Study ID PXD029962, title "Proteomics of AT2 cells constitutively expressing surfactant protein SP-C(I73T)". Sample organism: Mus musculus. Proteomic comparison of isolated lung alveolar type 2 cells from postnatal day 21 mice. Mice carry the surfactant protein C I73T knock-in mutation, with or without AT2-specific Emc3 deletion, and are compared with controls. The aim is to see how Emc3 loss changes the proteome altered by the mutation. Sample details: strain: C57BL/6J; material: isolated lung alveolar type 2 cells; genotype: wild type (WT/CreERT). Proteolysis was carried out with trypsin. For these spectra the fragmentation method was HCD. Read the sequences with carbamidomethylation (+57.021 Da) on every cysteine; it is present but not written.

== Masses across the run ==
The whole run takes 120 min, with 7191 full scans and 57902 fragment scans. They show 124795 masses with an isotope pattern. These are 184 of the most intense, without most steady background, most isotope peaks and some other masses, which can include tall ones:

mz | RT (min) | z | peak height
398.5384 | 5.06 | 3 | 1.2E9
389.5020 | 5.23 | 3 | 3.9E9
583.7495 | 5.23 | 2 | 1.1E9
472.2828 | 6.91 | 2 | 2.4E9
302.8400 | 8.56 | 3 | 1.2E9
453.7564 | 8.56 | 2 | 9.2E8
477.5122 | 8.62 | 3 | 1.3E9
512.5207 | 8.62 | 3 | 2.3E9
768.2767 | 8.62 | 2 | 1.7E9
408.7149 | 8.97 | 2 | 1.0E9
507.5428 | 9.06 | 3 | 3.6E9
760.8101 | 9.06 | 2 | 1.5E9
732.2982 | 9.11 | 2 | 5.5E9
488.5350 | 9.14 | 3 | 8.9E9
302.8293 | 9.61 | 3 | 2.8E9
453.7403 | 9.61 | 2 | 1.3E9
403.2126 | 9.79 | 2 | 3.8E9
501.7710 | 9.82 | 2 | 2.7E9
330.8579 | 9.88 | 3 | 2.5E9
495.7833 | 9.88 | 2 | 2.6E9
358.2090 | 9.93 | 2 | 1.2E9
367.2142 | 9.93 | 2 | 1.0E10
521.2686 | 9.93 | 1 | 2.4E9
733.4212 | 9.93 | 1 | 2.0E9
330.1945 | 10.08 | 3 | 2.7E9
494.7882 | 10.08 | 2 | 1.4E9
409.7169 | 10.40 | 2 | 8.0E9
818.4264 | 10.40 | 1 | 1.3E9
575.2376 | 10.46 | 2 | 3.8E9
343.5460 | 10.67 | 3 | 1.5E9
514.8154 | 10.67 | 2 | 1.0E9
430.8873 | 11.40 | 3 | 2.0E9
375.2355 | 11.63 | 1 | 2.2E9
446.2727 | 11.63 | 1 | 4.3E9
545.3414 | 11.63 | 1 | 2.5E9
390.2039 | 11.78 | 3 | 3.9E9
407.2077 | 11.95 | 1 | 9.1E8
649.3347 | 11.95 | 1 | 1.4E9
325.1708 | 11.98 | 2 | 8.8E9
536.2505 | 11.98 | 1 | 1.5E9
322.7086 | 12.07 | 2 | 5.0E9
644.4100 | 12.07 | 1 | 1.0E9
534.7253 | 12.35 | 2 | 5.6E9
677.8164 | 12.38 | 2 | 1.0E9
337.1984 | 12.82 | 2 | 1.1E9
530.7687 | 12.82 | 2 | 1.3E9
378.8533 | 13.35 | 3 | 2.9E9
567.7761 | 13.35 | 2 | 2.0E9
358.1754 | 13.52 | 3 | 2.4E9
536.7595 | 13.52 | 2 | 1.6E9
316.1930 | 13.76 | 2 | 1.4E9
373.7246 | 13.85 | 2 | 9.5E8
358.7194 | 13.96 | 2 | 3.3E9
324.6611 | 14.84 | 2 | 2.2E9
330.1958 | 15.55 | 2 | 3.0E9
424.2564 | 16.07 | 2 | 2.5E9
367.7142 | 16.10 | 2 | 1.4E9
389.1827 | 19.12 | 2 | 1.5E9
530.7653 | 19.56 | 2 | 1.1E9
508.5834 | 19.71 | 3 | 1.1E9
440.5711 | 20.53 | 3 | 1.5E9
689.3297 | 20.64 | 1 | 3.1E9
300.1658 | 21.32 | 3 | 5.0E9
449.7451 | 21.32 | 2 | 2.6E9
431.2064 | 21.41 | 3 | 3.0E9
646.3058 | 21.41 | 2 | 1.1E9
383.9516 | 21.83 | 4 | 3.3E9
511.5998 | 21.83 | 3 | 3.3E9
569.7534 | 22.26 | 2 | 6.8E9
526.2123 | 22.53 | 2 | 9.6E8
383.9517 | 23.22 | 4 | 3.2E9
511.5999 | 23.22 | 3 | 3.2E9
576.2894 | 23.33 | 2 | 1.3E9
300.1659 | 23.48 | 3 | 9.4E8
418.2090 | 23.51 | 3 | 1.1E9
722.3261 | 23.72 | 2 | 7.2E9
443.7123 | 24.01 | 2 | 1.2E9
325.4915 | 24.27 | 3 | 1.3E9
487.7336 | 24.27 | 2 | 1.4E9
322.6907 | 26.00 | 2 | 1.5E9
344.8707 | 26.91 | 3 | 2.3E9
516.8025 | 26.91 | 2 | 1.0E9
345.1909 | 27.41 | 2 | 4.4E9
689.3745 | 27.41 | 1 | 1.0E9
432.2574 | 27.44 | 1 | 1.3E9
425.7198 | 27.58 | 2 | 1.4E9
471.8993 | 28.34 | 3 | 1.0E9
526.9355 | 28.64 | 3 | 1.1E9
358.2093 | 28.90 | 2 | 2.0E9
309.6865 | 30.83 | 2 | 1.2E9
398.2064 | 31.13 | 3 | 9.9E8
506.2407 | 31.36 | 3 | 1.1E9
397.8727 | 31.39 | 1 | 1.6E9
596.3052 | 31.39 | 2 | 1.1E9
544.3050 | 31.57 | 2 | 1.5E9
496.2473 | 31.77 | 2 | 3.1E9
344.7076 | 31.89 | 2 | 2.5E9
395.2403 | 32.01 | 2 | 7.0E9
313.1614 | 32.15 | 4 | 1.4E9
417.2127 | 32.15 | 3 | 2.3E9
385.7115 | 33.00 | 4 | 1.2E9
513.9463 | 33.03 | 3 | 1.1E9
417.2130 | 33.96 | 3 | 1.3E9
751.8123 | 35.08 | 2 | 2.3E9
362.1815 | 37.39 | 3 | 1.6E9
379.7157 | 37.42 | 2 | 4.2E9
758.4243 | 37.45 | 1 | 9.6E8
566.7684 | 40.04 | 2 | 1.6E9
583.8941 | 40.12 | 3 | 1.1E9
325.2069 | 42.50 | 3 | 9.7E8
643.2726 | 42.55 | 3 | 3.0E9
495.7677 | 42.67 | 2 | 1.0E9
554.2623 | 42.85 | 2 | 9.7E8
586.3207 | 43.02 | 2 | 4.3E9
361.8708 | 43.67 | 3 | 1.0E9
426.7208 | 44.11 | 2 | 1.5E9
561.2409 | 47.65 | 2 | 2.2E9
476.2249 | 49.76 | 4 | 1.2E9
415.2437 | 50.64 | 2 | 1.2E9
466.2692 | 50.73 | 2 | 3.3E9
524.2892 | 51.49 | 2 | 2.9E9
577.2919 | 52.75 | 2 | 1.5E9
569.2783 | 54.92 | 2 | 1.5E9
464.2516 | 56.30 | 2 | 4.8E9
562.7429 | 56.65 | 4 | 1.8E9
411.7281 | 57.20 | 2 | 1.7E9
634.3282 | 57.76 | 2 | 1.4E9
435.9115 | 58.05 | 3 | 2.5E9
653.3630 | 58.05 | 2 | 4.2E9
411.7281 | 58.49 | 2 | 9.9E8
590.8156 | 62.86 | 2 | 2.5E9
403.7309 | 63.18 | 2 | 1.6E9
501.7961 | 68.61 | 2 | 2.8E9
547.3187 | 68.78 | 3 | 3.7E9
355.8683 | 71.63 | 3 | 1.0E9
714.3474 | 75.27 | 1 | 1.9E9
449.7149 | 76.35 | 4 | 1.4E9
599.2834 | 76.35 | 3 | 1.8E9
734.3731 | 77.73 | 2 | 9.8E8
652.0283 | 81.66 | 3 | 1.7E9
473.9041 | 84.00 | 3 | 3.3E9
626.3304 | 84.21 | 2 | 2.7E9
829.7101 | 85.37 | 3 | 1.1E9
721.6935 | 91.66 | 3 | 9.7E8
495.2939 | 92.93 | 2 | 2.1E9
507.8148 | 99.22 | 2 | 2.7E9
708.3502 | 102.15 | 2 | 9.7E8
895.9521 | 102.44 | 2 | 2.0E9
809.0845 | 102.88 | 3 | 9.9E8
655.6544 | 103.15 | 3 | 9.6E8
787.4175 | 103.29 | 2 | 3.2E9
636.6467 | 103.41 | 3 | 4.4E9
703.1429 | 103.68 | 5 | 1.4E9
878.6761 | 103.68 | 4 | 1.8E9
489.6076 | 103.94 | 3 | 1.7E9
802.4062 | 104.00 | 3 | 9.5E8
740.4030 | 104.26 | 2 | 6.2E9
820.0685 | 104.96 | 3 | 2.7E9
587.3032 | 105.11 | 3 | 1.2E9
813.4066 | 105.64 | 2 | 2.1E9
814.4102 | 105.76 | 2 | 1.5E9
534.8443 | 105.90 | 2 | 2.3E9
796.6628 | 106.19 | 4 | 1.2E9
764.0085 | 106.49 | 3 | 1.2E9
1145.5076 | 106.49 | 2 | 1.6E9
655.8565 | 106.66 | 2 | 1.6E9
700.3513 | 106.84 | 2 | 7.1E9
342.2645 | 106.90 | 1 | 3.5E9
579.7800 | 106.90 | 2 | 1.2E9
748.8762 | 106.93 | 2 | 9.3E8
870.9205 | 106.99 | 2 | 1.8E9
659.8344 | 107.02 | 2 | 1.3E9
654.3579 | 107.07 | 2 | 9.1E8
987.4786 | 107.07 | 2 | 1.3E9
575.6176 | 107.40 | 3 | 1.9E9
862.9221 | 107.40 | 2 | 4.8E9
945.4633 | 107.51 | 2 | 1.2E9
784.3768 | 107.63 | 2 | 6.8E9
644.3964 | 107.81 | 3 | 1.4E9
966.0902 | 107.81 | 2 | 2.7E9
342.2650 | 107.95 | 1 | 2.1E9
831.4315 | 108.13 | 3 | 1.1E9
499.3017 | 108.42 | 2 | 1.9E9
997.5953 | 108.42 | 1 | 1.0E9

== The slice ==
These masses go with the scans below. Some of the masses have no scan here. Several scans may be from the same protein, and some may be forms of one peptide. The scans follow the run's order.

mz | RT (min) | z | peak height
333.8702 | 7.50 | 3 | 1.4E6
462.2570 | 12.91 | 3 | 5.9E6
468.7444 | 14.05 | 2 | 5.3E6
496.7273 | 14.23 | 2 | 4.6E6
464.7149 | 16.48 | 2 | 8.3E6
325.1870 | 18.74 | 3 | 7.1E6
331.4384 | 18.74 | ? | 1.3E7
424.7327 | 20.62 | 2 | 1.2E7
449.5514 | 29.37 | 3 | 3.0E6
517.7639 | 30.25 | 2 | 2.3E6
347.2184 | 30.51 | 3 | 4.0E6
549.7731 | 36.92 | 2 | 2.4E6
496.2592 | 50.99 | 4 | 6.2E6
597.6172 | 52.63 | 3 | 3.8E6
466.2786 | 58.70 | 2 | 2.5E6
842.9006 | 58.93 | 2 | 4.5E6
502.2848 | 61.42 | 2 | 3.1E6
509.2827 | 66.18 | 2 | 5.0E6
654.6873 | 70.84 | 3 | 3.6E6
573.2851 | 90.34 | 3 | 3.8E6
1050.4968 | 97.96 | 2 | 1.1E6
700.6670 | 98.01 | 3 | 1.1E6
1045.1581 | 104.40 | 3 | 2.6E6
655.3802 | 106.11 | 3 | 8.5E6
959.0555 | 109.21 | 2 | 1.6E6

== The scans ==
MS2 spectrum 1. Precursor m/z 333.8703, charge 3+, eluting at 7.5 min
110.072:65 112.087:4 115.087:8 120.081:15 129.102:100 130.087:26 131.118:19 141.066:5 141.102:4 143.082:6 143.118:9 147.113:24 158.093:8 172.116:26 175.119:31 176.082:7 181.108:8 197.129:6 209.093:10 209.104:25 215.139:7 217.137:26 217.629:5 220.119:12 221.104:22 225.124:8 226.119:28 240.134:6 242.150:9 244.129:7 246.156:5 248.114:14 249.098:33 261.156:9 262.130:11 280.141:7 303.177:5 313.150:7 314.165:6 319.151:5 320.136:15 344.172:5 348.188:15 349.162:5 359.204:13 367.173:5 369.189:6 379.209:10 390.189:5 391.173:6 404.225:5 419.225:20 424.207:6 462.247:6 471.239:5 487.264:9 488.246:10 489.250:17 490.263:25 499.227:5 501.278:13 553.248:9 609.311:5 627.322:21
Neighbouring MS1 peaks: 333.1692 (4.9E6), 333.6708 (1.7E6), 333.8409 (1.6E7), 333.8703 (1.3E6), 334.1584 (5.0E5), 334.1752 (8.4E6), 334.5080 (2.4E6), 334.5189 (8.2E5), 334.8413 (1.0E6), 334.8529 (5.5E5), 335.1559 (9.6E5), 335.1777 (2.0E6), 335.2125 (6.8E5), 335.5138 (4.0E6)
Fragment ions: 175.119 is y1; 303.177 is y2; 404.225 is y3; 501.278 is y4; 158.093 is y1-NH3; 112.087 is R-NH3 immonium
ID: KLKEPTQR, 90%
Protein: Nuclear RNA export factor 1 (Nxf1, Q99JX7)

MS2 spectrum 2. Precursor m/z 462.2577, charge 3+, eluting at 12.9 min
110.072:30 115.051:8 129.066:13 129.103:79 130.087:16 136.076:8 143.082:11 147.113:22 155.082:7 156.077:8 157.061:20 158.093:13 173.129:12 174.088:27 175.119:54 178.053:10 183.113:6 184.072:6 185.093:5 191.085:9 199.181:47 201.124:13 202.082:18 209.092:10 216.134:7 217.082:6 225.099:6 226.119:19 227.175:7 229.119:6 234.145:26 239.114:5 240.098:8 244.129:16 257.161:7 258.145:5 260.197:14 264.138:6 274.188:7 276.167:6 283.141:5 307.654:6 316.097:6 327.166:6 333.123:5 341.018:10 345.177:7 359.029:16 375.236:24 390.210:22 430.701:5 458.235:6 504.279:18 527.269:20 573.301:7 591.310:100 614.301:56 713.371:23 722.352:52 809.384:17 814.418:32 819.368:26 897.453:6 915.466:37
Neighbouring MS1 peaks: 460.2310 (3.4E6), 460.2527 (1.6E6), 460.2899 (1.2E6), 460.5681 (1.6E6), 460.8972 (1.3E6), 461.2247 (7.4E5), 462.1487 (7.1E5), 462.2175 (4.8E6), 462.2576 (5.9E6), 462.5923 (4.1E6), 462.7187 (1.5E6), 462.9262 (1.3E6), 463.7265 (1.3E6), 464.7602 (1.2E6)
Fragment ions: 175.119 is y1; 276.167 is y2; 390.210 is y3; 527.269 is y4; 264.138 is y4 2+; 614.301 is y5; 307.654 is y5 2+; 713.371 is y6; 814.418 is y7; 915.466 is y8; 458.235 is y8 2+; 227.175 is b2; 158.093 is y1-NH3; 897.453 is y8-H2O; 199.181 is a2; 327.166 is int DKT-H2O; 345.177 is int DKT; 110.072 is H immonium
ID: LLDKTTVSHNTR, 99%
Protein: NADH-cytochrome b5 reductase 1 (Cyb5r1, Q9DB73)

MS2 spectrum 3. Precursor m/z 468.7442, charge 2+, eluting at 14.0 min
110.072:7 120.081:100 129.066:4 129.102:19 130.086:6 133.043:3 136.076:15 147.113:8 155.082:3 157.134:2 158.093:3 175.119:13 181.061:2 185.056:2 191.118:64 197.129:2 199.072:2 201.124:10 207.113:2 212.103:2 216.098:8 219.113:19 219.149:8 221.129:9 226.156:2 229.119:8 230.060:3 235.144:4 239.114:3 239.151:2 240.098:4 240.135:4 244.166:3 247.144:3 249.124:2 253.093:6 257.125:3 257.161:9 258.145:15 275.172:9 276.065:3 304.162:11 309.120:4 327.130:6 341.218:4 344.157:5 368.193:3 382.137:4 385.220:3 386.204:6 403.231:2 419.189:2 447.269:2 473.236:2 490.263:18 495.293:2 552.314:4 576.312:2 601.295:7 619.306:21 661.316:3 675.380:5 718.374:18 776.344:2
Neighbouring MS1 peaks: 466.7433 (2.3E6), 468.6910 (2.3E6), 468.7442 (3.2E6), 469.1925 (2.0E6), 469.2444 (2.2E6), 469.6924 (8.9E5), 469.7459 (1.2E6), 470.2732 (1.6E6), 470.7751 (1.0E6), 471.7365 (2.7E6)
Fragment ions: 147.113 is y1; 275.172 is y2; 403.231 is y3; 490.263 is y4; 619.306 is y5; 718.374 is y6; 219.113 is b2; 129.102 is y1-H2O; 130.086 is y1-NH3; 257.161 is y2-H2O; 258.145 is y2-NH3; 385.220 is y3-H2O; 386.204 is y3-NH3; 473.236 is y4-NH3; 601.295 is y5-H2O; 191.118 is a2; 201.124 is int VE-CO; 216.098 is int SQ; 219.149 is int FV-CO; 229.119 is int VE; 247.144 is int FV; 257.125 is int QQ; 344.157 is int SQQ; 120.081 is F immonium
ID: AFVESQQK, 99%
Protein: Microtubule-actin cross-linking factor 1, isoforms 1/2/3/4 (Macf1, Q9QXZ0)

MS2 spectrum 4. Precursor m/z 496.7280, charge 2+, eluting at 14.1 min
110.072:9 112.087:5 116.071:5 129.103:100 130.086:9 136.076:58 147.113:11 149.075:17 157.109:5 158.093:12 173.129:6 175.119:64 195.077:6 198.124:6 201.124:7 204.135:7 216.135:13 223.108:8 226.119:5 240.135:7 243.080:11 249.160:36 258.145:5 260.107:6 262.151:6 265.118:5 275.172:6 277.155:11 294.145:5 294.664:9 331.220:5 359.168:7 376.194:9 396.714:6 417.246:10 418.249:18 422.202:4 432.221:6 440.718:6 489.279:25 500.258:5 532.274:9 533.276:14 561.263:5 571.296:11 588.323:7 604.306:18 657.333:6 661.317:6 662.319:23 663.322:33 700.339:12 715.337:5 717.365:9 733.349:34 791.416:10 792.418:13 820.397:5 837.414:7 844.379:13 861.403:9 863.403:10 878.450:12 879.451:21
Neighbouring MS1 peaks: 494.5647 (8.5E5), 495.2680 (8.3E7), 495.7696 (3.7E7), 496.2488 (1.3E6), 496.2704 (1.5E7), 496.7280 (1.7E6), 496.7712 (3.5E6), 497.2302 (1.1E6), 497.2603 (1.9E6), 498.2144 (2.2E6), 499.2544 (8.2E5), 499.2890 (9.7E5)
Fragment ions: 175.119 is y1; 262.151 is y2; 376.194 is y3; 489.279 is y4; 604.306 is y5; 733.349 is y6; 861.403 is y7; 260.107 is b2; 157.109 is y1-H2O; 158.093 is y1-NH3; 359.168 is y3-NH3; 294.145 is y5-NH3 2+; 715.337 is y6-H2O; 844.379 is y7-NH3; 422.202 is y7-H2O 2+; 243.080 is b2-NH3; 112.087 is R-NH3 immonium
ID: MQEDLNSR, 99%
Protein: Microtubule-actin cross-linking factor 1, isoforms 1/2/3/4 (Macf1, Q9QXZ0)

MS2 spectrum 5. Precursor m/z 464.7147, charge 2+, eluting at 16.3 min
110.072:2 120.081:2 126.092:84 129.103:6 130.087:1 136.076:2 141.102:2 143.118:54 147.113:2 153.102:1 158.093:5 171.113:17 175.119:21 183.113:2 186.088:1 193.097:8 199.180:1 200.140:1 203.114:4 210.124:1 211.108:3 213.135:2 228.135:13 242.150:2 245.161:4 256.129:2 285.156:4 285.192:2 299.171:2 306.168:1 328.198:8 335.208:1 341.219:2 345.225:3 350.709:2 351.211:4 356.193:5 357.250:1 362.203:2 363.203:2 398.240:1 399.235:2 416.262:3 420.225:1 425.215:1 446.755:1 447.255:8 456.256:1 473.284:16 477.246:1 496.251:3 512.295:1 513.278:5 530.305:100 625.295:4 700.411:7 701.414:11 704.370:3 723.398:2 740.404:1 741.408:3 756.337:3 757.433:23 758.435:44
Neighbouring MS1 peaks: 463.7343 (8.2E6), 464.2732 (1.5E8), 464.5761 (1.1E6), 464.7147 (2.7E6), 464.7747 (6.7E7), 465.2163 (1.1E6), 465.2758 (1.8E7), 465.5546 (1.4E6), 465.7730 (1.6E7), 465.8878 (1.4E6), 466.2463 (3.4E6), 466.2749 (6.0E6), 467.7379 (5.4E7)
Fragment ions: 175.119 is y1; 425.215 is y3; 496.251 is y4; 625.295 is y5; 756.337 is y6; 158.093 is y1-NH3; 136.076 is Y immonium
ID: ATMEAYSR, 90%
Protein: Annexin A7 (Anxa7, Q07076)

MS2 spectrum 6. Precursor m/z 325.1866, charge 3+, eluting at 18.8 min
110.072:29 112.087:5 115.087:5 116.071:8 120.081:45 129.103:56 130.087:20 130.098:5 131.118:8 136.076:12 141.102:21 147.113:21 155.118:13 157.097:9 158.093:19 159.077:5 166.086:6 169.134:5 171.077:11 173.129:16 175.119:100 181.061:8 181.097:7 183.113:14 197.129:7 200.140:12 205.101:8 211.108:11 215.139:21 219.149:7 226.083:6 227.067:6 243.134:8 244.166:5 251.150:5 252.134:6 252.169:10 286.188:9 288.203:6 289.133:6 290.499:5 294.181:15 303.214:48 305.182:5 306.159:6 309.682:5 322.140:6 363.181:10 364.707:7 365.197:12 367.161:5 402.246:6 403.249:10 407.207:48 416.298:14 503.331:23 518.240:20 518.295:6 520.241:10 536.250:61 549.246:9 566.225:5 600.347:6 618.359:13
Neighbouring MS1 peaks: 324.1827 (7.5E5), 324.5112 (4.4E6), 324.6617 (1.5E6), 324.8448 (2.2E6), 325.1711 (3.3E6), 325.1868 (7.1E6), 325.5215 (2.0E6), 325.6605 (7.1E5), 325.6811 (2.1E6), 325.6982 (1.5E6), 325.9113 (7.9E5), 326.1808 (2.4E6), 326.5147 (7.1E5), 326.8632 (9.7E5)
Fragment ions: 175.119 is y1; 303.214 is y2; 416.298 is y3; 503.331 is y4; 252.169 is y4 2+; 618.359 is y5; 309.682 is y5 2+; 158.093 is y1-NH3; 286.188 is y2-NH3; 600.347 is y5-H2O; 364.707 is y6-H2O 2+; 365.197 is y6-NH3 2+; 211.108 is b2-NH3; 200.140 is a2; 112.087 is R-NH3 immonium
ID: NLQDSIKR, 99%
Protein: Microtubule-actin cross-linking factor 1, isoforms 1/2/3/4 (Macf1, Q9QXZ0)

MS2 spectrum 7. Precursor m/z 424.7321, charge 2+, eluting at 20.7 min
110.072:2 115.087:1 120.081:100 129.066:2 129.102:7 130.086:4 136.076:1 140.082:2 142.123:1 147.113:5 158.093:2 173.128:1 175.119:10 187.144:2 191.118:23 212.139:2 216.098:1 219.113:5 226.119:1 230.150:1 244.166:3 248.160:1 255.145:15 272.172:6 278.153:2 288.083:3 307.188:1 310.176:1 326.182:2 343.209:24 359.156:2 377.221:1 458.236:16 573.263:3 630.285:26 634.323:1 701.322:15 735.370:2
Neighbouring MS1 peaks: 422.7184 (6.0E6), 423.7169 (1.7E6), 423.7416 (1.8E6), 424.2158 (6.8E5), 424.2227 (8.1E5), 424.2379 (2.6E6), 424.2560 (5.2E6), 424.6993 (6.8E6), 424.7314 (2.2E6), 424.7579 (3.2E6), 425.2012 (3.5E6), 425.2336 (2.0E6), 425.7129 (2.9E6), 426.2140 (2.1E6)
Fragment ions: 147.113 is y1; 278.153 is y2; 377.221 is y3; 634.323 is y5; 735.370 is y6; 129.102 is y1-H2O; 130.086 is y1-NH3; 187.144 is a2
ID: ITEQVMK, 90%
Protein: Glutathione peroxidase 7 (Gpx7, Q99LJ6)

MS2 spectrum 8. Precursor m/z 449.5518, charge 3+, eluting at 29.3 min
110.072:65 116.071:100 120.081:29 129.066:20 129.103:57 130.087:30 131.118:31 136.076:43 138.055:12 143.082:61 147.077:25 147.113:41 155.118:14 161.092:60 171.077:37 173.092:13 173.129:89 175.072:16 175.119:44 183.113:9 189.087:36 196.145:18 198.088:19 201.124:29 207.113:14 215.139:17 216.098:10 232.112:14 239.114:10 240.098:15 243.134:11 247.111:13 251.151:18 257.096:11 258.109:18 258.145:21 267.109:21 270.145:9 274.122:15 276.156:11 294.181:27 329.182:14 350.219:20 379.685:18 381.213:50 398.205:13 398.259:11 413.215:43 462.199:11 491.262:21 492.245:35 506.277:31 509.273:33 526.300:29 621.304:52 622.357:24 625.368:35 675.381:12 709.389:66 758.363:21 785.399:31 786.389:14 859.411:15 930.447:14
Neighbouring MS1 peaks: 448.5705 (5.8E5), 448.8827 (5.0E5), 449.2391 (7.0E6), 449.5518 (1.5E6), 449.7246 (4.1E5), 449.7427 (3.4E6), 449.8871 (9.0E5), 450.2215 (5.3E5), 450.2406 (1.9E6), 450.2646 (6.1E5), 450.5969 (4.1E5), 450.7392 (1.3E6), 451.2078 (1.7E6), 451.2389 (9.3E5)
Fragment ions: 175.119 is y1; 506.277 is y4; 621.304 is y5; 758.363 is y6; 379.685 is y6 2+; 859.411 is y7; 930.447 is y8; 175.072 is b2; 270.145 is b3-H2O; 147.077 is a2; 110.072 is H immonium
ID: SSLEATHDMVTR, 99%
Protein: Microtubule-actin cross-linking factor 1, isoforms 1/2/3/4 (Macf1, Q9QXZ0)
Probable co-eluting peptide: STSIQSFK (2+), giving 147.113 is y1; 189.087 is b2; 294.181 is y2; 381.213 is y3; 509.273 is y4; 622.357 is y5; 709.389 is y6

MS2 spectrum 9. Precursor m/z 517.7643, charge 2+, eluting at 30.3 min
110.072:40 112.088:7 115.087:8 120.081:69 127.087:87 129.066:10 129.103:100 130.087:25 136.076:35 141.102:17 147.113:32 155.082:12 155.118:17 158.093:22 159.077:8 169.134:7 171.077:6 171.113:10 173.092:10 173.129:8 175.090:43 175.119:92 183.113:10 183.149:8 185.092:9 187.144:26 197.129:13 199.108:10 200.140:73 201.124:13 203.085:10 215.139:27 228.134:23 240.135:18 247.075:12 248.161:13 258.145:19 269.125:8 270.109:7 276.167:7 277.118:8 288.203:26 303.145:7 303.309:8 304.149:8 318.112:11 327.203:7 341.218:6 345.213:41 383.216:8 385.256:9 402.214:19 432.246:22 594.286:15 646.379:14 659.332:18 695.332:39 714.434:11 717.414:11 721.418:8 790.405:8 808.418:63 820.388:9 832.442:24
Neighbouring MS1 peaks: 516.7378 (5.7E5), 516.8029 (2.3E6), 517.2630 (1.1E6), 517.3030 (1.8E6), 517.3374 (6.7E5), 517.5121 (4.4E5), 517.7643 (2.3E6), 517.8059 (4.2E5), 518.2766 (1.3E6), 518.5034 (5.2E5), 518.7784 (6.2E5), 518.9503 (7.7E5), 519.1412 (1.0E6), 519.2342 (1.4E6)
Fragment ions: 147.113 is y1; 248.161 is y2; 345.213 is y3; 432.246 is y4; 646.379 is y6; 717.414 is y7; 832.442 is y8; 203.085 is b2; 318.112 is b3; 129.103 is y1-H2O; 130.087 is y1-NH3; 327.203 is y3-H2O; 175.090 is a2
ID: AMDATLSPTK, 99%
Protein: Microtubule-actin cross-linking factor 1, isoforms 1/2/3/4 (Macf1, Q9QXZ0)

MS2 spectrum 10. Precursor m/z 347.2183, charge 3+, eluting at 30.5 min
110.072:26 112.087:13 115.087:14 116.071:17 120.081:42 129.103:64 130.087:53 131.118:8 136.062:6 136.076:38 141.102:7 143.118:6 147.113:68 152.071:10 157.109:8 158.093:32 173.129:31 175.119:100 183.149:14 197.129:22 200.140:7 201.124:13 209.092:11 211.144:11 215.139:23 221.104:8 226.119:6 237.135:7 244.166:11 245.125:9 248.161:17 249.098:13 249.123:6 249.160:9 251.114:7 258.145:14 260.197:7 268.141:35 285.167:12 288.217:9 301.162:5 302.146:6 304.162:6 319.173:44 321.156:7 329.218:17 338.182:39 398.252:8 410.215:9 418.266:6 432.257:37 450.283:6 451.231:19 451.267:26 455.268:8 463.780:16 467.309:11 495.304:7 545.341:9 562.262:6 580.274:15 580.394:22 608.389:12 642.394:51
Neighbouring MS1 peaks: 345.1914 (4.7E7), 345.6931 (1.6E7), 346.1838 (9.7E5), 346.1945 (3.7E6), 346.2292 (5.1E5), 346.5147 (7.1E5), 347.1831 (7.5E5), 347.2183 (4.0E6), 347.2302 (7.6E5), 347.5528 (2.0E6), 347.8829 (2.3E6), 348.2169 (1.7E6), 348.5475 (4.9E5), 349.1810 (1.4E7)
Fragment ions: 175.119 is y1; 319.173 is y3; 432.257 is y4; 545.341 is y5; 642.394 is y6; 463.780 is y8 2+; 398.252 is b3; 495.304 is b4; 608.389 is b5; 157.109 is y1-H2O; 158.093 is y1-NH3; 245.125 is y2-NH3; 301.162 is y3-H2O; 302.146 is y3-NH3; 455.268 is y8-NH3 2+; 467.309 is a4; 580.394 is a5; 258.145 is int LGS; 112.087 is R-NH3 immonium
ID: LQRPLLGSR, 99%
Protein: Microtubule-actin cross-linking factor 1, isoforms 1/2/3/4 (Macf1, Q9QXZ0)

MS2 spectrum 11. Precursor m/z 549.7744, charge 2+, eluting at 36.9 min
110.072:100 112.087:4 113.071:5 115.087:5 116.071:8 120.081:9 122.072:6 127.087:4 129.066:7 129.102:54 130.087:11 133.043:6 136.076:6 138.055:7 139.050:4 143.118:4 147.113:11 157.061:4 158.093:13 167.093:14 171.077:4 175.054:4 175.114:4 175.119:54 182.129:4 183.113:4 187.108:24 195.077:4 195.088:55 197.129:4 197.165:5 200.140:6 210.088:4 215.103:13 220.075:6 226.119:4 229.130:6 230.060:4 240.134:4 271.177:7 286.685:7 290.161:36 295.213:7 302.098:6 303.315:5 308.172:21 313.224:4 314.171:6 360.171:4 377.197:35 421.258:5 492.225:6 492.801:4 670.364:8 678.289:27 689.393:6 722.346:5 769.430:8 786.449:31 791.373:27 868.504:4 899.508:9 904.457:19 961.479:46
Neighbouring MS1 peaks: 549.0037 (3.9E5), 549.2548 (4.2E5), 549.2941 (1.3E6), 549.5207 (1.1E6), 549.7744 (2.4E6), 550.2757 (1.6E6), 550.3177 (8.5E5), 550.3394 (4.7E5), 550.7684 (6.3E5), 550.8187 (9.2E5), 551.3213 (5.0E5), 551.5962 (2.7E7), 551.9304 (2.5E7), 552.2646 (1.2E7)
Fragment ions: 175.119 is y1; 377.197 is y3; 492.225 is y4; 678.289 is y6; 791.373 is y7; 904.457 is y8; 961.479 is y9; 195.088 is b2; 308.172 is b3; 421.258 is b4; 722.346 is b7; 158.093 is y1-NH3; 229.130 is y2-NH3; 360.171 is y3-NH3; 290.161 is b3-H2O; 167.093 is a2; 302.098 is int GED; 110.072 is H immonium; 112.087 is R-NH3 immonium
ID: HGLIGEDMAR, 99%
Protein: Microtubule-actin cross-linking factor 1, isoforms 1/2/3/4 (Macf1, Q9QXZ0)

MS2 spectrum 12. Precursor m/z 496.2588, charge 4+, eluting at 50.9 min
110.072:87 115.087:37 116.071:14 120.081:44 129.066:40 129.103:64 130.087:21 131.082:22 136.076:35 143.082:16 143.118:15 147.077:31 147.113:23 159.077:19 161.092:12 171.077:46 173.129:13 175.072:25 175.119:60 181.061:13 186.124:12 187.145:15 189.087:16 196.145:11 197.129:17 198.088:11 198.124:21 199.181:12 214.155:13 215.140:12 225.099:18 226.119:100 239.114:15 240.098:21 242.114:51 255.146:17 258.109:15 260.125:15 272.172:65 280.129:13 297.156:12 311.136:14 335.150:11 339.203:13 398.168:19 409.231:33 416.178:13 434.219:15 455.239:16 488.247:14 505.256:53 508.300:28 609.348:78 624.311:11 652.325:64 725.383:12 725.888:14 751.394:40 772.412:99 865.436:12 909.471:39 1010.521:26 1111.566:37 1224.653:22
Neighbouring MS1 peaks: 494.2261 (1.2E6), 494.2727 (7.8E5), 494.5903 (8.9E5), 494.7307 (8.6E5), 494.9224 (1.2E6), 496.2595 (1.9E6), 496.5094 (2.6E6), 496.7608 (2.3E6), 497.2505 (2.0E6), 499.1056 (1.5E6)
Fragment ions: 175.119 is y1; 272.172 is y2; 409.231 is y3; 508.300 is y4; 609.348 is y5; 772.412 is y6; 909.471 is y7; 455.239 is y7 2+; 1010.521 is y8; 1111.566 is y9; 1224.653 is y10; 725.383 is y12 2+; 175.072 is b2; 255.146 is y2-NH3; 258.109 is b3-H2O; 416.178 is b5-H2O; 147.077 is a2; 131.082 is int SA-CO; 159.077 is int SA; 161.092 is int ST-CO; 171.077 is int ST-H2O; 187.145 is int IT-CO; 189.087 is int ST; 197.129 is int VP; 198.124 is int PQ-CO; 215.140 is int IT; 226.119 is int PQ; 239.114 is int TH; 242.114 is int TSA-H2O; 260.125 is int TSA; 339.203 is int PQI; 110.072 is H immonium; 136.076 is Y immonium; 725.888 is y12 2+ 13C
ID: SSTSAVPQITTHYTVHPR, 99%
Protein: Electron transfer flavoprotein-ubiquinone oxidoreductase, mitochondrial (Etfdh, Q921G7)

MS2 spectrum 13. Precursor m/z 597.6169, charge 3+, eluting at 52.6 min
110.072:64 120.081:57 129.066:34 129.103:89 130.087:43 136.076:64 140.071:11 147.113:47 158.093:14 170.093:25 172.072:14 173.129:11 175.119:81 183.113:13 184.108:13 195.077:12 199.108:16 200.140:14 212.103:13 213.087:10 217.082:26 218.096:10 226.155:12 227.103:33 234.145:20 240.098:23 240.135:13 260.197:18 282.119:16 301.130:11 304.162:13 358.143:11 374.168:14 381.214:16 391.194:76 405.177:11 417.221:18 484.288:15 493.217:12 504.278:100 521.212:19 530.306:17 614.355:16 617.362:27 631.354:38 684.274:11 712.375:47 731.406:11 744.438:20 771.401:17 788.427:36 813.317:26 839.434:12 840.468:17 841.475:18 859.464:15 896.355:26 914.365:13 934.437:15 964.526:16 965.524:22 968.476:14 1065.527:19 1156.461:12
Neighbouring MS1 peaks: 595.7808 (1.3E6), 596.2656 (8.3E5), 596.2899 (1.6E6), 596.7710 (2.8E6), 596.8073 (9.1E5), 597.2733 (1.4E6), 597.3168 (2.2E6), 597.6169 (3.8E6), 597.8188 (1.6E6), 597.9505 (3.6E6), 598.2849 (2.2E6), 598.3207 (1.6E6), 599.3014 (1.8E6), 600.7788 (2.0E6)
Fragment ions: 175.119 is y1; 304.162 is y2; 391.194 is y3; 504.278 is y4; 617.362 is y5; 731.406 is y6; 788.427 is y7; 859.464 is y8; 158.093 is y1-NH3; 374.168 is y3-NH3; 771.401 is y7-NH3; 240.098 is b2-H2O; 521.212 is b5-H2O; 684.274 is b6-H2O; 813.317 is b7-H2O; 914.365 is b8-H2O; 1156.461 is b11-H2O; 282.119 is int GSH; 110.072 is H immonium; 136.076 is Y immonium
ID: EQGSHYETAGNLLSER, 99%
Protein: Microtubule-actin cross-linking factor 1, isoforms 1/2/3/4 (Macf1, Q9QXZ0)

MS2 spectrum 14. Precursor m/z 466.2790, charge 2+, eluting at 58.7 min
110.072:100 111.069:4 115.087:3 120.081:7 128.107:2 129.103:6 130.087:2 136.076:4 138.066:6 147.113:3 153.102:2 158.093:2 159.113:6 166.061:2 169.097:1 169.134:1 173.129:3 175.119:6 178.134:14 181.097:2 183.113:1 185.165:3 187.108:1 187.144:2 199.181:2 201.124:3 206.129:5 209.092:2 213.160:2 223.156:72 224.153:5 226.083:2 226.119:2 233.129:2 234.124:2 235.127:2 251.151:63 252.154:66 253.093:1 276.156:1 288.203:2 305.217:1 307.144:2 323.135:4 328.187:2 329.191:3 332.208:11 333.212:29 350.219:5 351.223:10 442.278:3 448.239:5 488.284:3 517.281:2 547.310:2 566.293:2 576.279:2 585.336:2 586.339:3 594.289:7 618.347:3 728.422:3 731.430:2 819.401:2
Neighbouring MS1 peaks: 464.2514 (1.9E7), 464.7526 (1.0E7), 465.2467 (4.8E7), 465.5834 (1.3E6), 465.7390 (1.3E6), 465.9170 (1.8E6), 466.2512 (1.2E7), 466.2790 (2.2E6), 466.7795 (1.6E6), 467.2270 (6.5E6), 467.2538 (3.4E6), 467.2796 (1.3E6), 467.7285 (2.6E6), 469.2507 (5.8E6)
Fragment ions: 147.113 is y1; 276.156 is y2; 547.310 is y5; 618.347 is y6; 731.430 is y7; 201.124 is b2; 129.103 is y1-H2O; 130.087 is y1-NH3; 183.113 is b2-H2O; 173.129 is a2
ID: VTLASALEK, 75%
Protein: Microtubule-actin cross-linking factor 1, isoforms 1/2/3/4 (Macf1, Q9QXZ0), if the peptide is right

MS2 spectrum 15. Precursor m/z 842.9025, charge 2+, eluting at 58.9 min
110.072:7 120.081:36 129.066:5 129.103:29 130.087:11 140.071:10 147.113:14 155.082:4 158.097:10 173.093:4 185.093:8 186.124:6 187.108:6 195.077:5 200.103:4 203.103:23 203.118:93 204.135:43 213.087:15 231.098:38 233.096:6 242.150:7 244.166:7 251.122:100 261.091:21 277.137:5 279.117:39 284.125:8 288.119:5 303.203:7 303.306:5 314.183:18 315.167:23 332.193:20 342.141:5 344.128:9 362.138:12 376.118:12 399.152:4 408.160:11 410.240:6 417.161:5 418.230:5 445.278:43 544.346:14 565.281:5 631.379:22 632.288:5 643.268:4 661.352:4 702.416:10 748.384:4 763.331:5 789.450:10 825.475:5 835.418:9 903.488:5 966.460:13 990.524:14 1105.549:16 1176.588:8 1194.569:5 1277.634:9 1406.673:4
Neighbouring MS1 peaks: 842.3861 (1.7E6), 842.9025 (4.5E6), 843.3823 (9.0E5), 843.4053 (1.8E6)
Fragment ions: 147.113 is y1; 204.135 is y2; 332.193 is y3; 445.278 is y4; 544.346 is y5; 631.379 is y6; 702.416 is y7; 789.450 is y8; 903.488 is y9; 990.524 is y10; 1105.549 is y11; 1176.588 is y12; 1277.634 is y13; 1406.673 is y14; 279.117 is b2; 408.160 is b3; 129.103 is y1-H2O; 130.087 is y1-NH3; 186.124 is y2-H2O; 187.108 is y2-NH3; 314.183 is y3-H2O; 315.167 is y3-NH3; 251.122 is a2; 155.082 is int TA-H2O; 173.093 is int TA; 203.103 is int ET-CO; 213.087 is int ET-H2O; 231.098 is int ET; 233.096 is int ME-CO; 242.150 is int LQ; 261.091 is int ME; 288.119 is int TAD; 344.128 is int MET-H2O; 362.138 is int MET; 417.161 is int ETAD; 120.081 is F immonium
ID: FMETADSNSASVLQGK, 99%
Protein: Microtubule-actin cross-linking factor 1, isoforms 1/2/3/4 (Macf1, Q9QXZ0)

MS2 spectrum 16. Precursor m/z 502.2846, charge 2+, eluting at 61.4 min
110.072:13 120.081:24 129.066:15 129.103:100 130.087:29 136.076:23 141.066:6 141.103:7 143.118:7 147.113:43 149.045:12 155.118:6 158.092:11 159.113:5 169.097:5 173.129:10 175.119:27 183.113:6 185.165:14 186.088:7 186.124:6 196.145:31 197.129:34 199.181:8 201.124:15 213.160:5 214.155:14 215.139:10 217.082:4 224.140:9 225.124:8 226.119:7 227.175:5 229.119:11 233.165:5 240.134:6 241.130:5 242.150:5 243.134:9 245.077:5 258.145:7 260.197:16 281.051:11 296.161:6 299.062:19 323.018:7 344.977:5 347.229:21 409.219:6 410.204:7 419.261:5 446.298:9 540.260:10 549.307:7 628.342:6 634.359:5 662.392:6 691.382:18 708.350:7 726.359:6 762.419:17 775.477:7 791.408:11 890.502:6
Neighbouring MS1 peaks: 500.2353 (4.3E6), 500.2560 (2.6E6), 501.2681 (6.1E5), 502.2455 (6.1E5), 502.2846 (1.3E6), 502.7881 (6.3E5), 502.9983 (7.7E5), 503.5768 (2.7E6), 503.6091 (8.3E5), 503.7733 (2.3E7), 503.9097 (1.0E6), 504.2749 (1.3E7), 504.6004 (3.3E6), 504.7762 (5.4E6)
Fragment ions: 147.113 is y1; 260.197 is y2; 347.229 is y3; 446.298 is y4; 634.359 is y6; 691.382 is y7; 762.419 is y8; 242.150 is b2; 129.103 is y1-H2O; 130.087 is y1-NH3; 224.140 is b2-H2O; 225.124 is b2-NH3; 296.161 is b3-NH3; 409.219 is b5-H2O; 410.204 is b5-NH3; 540.260 is b6-H2O; 726.359 is b8-H2O; 214.155 is a2; 186.088 is int AGG
ID: QLAGGMVSLK, 99%
Protein: Microtubule-actin cross-linking factor 1, isoforms 1/2/3/4 (Macf1, Q9QXZ0)

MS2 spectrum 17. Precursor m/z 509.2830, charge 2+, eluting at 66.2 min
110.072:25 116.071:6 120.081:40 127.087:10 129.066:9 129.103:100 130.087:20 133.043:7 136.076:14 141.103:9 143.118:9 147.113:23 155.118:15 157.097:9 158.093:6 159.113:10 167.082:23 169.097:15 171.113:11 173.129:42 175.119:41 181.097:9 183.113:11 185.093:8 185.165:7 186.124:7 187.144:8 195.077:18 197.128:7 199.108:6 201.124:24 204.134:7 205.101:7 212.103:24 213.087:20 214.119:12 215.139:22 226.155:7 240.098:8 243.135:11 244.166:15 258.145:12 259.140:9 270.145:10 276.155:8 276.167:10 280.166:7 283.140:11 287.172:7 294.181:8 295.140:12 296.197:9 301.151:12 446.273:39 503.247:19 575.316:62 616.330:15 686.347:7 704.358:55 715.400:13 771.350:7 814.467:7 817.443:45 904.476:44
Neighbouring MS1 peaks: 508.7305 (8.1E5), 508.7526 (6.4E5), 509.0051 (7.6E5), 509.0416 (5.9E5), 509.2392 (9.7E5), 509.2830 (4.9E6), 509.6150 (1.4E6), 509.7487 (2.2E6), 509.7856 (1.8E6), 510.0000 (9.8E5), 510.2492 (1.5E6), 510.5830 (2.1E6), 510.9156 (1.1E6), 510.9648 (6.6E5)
Fragment ions: 175.119 is y1; 276.167 is y2; 446.273 is y4; 575.316 is y5; 704.358 is y6; 817.443 is y7; 904.476 is y8; 201.124 is b2; 158.093 is y1-NH3; 259.140 is y2-NH3; 686.347 is y6-H2O; 183.113 is b2-H2O; 296.197 is b3-H2O; 173.129 is a2
ID: LSLEEGLTR, 99%
Protein: Microtubule-actin cross-linking factor 1, isoforms 1/2/3/4 (Macf1, Q9QXZ0)

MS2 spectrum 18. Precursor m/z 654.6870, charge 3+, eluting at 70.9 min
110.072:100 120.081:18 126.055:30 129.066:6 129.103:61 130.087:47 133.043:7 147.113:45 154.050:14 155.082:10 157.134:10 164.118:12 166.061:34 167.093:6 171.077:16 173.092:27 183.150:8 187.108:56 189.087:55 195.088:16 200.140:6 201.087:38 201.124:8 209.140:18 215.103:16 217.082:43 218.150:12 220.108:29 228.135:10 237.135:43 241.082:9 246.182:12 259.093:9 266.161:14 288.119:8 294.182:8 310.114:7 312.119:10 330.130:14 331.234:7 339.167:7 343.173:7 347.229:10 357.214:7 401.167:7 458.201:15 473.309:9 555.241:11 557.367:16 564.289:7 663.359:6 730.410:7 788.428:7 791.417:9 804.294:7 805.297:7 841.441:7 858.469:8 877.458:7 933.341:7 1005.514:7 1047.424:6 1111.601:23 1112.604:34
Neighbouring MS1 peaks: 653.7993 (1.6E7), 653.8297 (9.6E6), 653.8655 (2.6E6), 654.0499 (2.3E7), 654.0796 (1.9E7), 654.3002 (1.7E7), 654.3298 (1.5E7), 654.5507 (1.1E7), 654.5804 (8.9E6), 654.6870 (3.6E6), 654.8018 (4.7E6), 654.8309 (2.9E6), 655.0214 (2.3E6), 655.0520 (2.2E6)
Fragment ions: 147.113 is y1; 246.182 is y2; 473.309 is y4; 730.410 is y6; 858.469 is y7; 215.103 is b2; 877.458 is b8; 1005.514 is b9; 129.103 is y1-H2O; 130.087 is y1-NH3; 357.214 is y3-NH3; 841.441 is y7-NH3; 187.108 is a2; 110.072 is H immonium
ID: DVVQGHLQQVQQEVQVK, 99%
Protein: Microtubule-actin cross-linking factor 1, isoforms 1/2/3/4 (Macf1, Q9QXZ0)

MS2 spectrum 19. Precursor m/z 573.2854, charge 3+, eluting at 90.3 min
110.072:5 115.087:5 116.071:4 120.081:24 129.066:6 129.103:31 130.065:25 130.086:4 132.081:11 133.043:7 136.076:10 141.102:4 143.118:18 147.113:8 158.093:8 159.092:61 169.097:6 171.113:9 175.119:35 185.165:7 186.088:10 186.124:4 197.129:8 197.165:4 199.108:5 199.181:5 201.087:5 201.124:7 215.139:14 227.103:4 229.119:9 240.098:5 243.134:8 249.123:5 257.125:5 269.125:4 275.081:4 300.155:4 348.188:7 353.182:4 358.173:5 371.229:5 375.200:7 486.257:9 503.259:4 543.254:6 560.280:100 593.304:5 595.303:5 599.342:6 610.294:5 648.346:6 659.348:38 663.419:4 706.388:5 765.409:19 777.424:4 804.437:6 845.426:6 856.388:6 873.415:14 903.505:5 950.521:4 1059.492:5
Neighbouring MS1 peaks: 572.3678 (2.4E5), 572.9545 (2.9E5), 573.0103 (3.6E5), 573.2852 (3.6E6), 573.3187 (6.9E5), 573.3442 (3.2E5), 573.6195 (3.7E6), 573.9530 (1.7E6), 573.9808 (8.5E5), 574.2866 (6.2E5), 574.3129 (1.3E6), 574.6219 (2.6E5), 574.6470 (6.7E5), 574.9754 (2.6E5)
Fragment ions: 175.119 is y1; 375.200 is y3; 503.259 is y4; 560.280 is y5; 659.348 is y6; 845.426 is y7; 371.229 is b3; 486.257 is b4; 599.342 is b5; 873.415 is b7; 1059.492 is b8; 158.093 is y1-NH3; 358.173 is y3-NH3; 543.254 is y5-NH3; 856.388 is b7-NH3; 186.088 is int GQ; 201.087 is int AE; 201.124 is int DL-CO; 215.139 is int LE-CO; 229.119 is int DL; 243.134 is int LE; 257.125 is int GQA; 275.081 is int CN; 133.043 is C(cam) immonium; 159.092 is W immonium
ID: KLEDLCNWVGQAER, 99%
Protein: Microtubule-actin cross-linking factor 1, isoforms 1/2/3/4 (Macf1, Q9QXZ0)

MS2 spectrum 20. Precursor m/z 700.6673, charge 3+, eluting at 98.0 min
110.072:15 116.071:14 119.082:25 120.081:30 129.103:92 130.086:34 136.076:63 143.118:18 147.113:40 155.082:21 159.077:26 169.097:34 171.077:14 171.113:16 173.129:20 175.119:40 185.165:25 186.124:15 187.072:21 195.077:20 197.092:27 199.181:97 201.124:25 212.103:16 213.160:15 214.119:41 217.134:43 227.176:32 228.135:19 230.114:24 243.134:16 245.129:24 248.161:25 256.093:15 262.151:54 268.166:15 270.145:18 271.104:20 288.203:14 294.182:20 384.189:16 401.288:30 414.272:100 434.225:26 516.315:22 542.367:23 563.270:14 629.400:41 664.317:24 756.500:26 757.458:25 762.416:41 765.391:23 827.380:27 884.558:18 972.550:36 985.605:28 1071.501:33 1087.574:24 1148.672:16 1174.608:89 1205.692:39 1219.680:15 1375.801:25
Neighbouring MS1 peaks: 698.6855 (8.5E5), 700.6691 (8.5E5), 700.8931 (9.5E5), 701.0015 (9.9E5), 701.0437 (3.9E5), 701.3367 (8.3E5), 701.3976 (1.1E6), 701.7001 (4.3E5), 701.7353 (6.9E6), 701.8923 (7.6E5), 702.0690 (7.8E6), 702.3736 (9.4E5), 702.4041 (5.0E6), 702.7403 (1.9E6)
Fragment ions: 147.113 is y1; 248.161 is y2; 434.225 is y4; 563.270 is y5; 664.317 is y6; 827.380 is y7; 1071.501 is y9; 187.072 is b2; 129.103 is y1-H2O; 130.086 is y1-NH3; 116.071 is y2-NH3 2+; 256.093 is b3-H2O; 159.077 is a2; 120.081 is F immonium; 136.076 is Y immonium
ID: DASLTNQDALPFYTEGETK, 90%
Protein: Microtubule-actin cross-linking factor 1, isoforms 1/2/3/4 (Macf1, Q9QXZ0)

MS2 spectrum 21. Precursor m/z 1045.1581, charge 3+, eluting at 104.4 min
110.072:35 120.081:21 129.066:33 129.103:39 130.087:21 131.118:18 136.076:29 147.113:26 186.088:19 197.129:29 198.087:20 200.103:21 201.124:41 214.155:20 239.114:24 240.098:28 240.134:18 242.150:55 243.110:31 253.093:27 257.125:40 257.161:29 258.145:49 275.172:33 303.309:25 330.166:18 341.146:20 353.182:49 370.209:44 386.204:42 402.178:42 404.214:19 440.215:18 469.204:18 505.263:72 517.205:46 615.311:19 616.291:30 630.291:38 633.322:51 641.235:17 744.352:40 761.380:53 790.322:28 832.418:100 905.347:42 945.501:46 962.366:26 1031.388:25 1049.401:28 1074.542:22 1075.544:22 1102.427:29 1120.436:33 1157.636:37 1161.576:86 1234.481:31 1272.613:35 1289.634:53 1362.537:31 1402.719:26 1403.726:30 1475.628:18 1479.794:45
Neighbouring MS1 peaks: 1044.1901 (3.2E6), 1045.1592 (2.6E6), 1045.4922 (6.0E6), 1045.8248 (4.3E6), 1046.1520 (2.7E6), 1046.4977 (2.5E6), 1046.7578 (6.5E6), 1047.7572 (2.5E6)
Fragment ions: 147.113 is y1; 275.172 is y2; 404.214 is y3; 505.263 is y4; 633.322 is y5; 761.380 is y6; 832.418 is y7; 945.501 is y8; 1074.542 is y9; 1161.576 is y10; 1289.634 is y11; 1402.719 is y12; 402.178 is b3; 517.205 is b4; 630.291 is b5; 790.322 is b6; 905.347 is b7; 962.366 is b8; 1049.401 is b9; 1120.436 is b10; 1234.481 is b11; 1362.537 is b12; 1475.628 is b13; 129.103 is y1-H2O; 130.087 is y1-NH3; 257.161 is y2-H2O; 258.145 is y2-NH3; 386.204 is y3-H2O; 615.311 is y5-H2O; 616.291 is y5-NH3; 744.352 is y6-NH3; 1272.613 is y11-NH3; 1031.388 is b9-H2O; 1102.427 is b10-H2O; 186.088 is int AN; 200.103 is int AQ; 214.155 is int QL-CO; 242.150 is int QL; 243.110 is int NQ; 253.093 is int HD; 257.125 is int QQ; 330.166 is int SEL; 370.209 is int QLQ; 110.072 is H immonium; 136.076 is Y immonium; 1075.544 is y9 13C; 1403.726 is y12 13C
ID: TYHDLCDGSANQLQQLQSELAQQTEQK, 99%
Protein: Microtubule-actin cross-linking factor 1, isoforms 1/2/3/4 (Macf1, Q9QXZ0)

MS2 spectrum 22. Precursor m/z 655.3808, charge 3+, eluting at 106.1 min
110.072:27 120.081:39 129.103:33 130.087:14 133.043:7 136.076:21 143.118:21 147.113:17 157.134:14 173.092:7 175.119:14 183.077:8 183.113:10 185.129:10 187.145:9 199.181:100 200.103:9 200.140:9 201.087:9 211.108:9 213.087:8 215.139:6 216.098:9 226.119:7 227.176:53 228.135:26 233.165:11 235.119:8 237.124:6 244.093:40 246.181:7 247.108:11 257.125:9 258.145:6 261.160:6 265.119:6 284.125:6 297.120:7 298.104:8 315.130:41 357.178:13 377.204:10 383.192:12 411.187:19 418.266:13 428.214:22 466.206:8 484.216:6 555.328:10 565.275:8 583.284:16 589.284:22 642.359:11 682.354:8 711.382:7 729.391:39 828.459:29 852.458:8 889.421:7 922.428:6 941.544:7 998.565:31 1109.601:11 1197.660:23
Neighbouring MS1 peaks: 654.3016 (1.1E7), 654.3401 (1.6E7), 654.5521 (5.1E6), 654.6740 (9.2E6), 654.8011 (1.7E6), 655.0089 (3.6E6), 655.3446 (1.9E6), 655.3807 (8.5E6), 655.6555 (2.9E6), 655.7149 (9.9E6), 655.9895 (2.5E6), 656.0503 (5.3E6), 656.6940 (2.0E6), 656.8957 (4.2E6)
Fragment ions: 147.113 is y1; 246.181 is y2; 418.266 is y4; 555.328 is y5; 642.359 is y6; 729.391 is y7; 828.459 is y8; 941.544 is y9; 998.565 is y10; 1197.660 is y12; 227.176 is b2; 129.103 is y1-H2O; 130.087 is y1-NH3; 711.382 is y7-H2O; 1109.601 is y11-NH3; 199.181 is a2; 257.125 is int AQG; 297.120 is int NEA-H2O; 315.130 is int NEA; 357.178 is int LNE; 428.214 is int LNEA; 110.072 is H immonium
ID: LLLNEAIAQGLVSSHTAVK, 99%
Protein: Microtubule-actin cross-linking factor 1, isoforms 1/2/3/4 (Macf1, Q9QXZ0)

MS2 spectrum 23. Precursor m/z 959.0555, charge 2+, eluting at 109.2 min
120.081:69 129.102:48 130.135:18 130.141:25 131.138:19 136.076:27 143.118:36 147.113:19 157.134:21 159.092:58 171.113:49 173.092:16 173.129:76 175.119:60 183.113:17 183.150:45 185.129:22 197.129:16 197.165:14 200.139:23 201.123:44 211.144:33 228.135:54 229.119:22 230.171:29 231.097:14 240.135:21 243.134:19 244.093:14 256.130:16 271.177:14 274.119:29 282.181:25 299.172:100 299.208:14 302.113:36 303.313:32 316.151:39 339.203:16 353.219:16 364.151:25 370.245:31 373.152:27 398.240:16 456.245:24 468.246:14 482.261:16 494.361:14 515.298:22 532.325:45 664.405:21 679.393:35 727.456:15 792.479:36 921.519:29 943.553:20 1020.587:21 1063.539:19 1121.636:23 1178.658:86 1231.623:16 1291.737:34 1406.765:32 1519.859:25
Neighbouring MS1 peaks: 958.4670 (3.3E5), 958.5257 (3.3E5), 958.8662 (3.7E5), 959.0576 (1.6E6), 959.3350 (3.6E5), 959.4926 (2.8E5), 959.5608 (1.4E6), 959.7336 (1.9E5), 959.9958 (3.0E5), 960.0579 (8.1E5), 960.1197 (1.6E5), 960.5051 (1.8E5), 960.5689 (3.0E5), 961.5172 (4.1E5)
Fragment ions: 175.119 is y1; 532.325 is y4; 679.393 is y5; 792.479 is y6; 921.519 is y7; 1020.587 is y8; 1121.636 is y9; 1178.658 is y10; 1291.737 is y11; 1406.765 is y12; 1519.859 is y13; 171.113 is b2; 299.172 is b4; 398.240 is b5; 515.298 is y4-NH3; 143.118 is a2; 271.177 is a4; 370.245 is a5; 228.135 is int VAG; 120.081 is F immonium
ID: AVAGVIDLGTVEIFPIFR, 90%
Protein: Microtubule-actin cross-linking factor 1, isoforms 1/2/3/4 (Macf1, Q9QXZ0)

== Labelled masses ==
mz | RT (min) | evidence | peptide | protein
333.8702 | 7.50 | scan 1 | KLKEPTQR | Nxf1
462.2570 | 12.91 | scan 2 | LLDKTTVSHNTR | Cyb5r1
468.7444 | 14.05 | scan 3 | AFVESQQK | Macf1
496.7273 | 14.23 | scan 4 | MQEDLNSR | Macf1
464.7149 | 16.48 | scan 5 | ATMEAYSR | Anxa7
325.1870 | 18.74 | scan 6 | NLQDSIKR | Macf1
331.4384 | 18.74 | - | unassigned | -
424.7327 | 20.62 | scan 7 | ITEQVMK | Gpx7
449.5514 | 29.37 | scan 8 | SSLEATHDMVTR | Macf1
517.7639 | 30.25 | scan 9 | AMDATLSPTK | Macf1
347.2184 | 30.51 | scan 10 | LQRPLLGSR | Macf1
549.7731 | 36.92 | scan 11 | HGLIGEDMAR | Macf1
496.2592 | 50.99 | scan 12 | SSTSAVPQITTHYTVHPR | Etfdh
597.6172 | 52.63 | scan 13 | EQGSHYETAGNLLSER | Macf1
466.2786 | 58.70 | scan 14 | VTLASALEK (uncertain) | Macf1, if the peptide is right
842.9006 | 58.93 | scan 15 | FMETADSNSASVLQGK | Macf1
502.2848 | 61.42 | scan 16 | QLAGGMVSLK | Macf1
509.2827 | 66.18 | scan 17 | LSLEEGLTR | Macf1
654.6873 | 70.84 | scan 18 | DVVQGHLQQVQQEVQVK | Macf1
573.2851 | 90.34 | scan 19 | KLEDLCNWVGQAER | Macf1
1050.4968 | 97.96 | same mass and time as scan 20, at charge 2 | DASLTNQDALPFYTEGETK | Macf1
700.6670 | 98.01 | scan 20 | DASLTNQDALPFYTEGETK | Macf1
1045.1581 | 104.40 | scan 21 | TYHDLCDGSANQLQQLQSELAQQTEQK | Macf1
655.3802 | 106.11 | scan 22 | LLLNEAIAQGLVSSHTAVK | Macf1
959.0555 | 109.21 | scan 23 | AVAGVIDLGTVEIFPIFR | Macf1

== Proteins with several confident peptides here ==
- Scans 3, 4, 6, 8, 9, 10, 11, 13, 15, 16, 17, 18, 19, 20, 21, 22 and 23: 17 peptides of Microtubule-actin cross-linking factor 1, isoforms 1/2/3/4 (Macf1, Q9QXZ0). These scans cover residues 804-811, 1359-1366, 1517-1543, 1547-1564, 1598-1606, 1737-1746, 2111-2119, 2296-2314, 2514-2523, 2925-2940, 3025-3043, 3554-3570, 3582-3595, 4129-4156, 4452-4461 and 4512-4519 of its 7354 residues. Scan 14 may belong here too.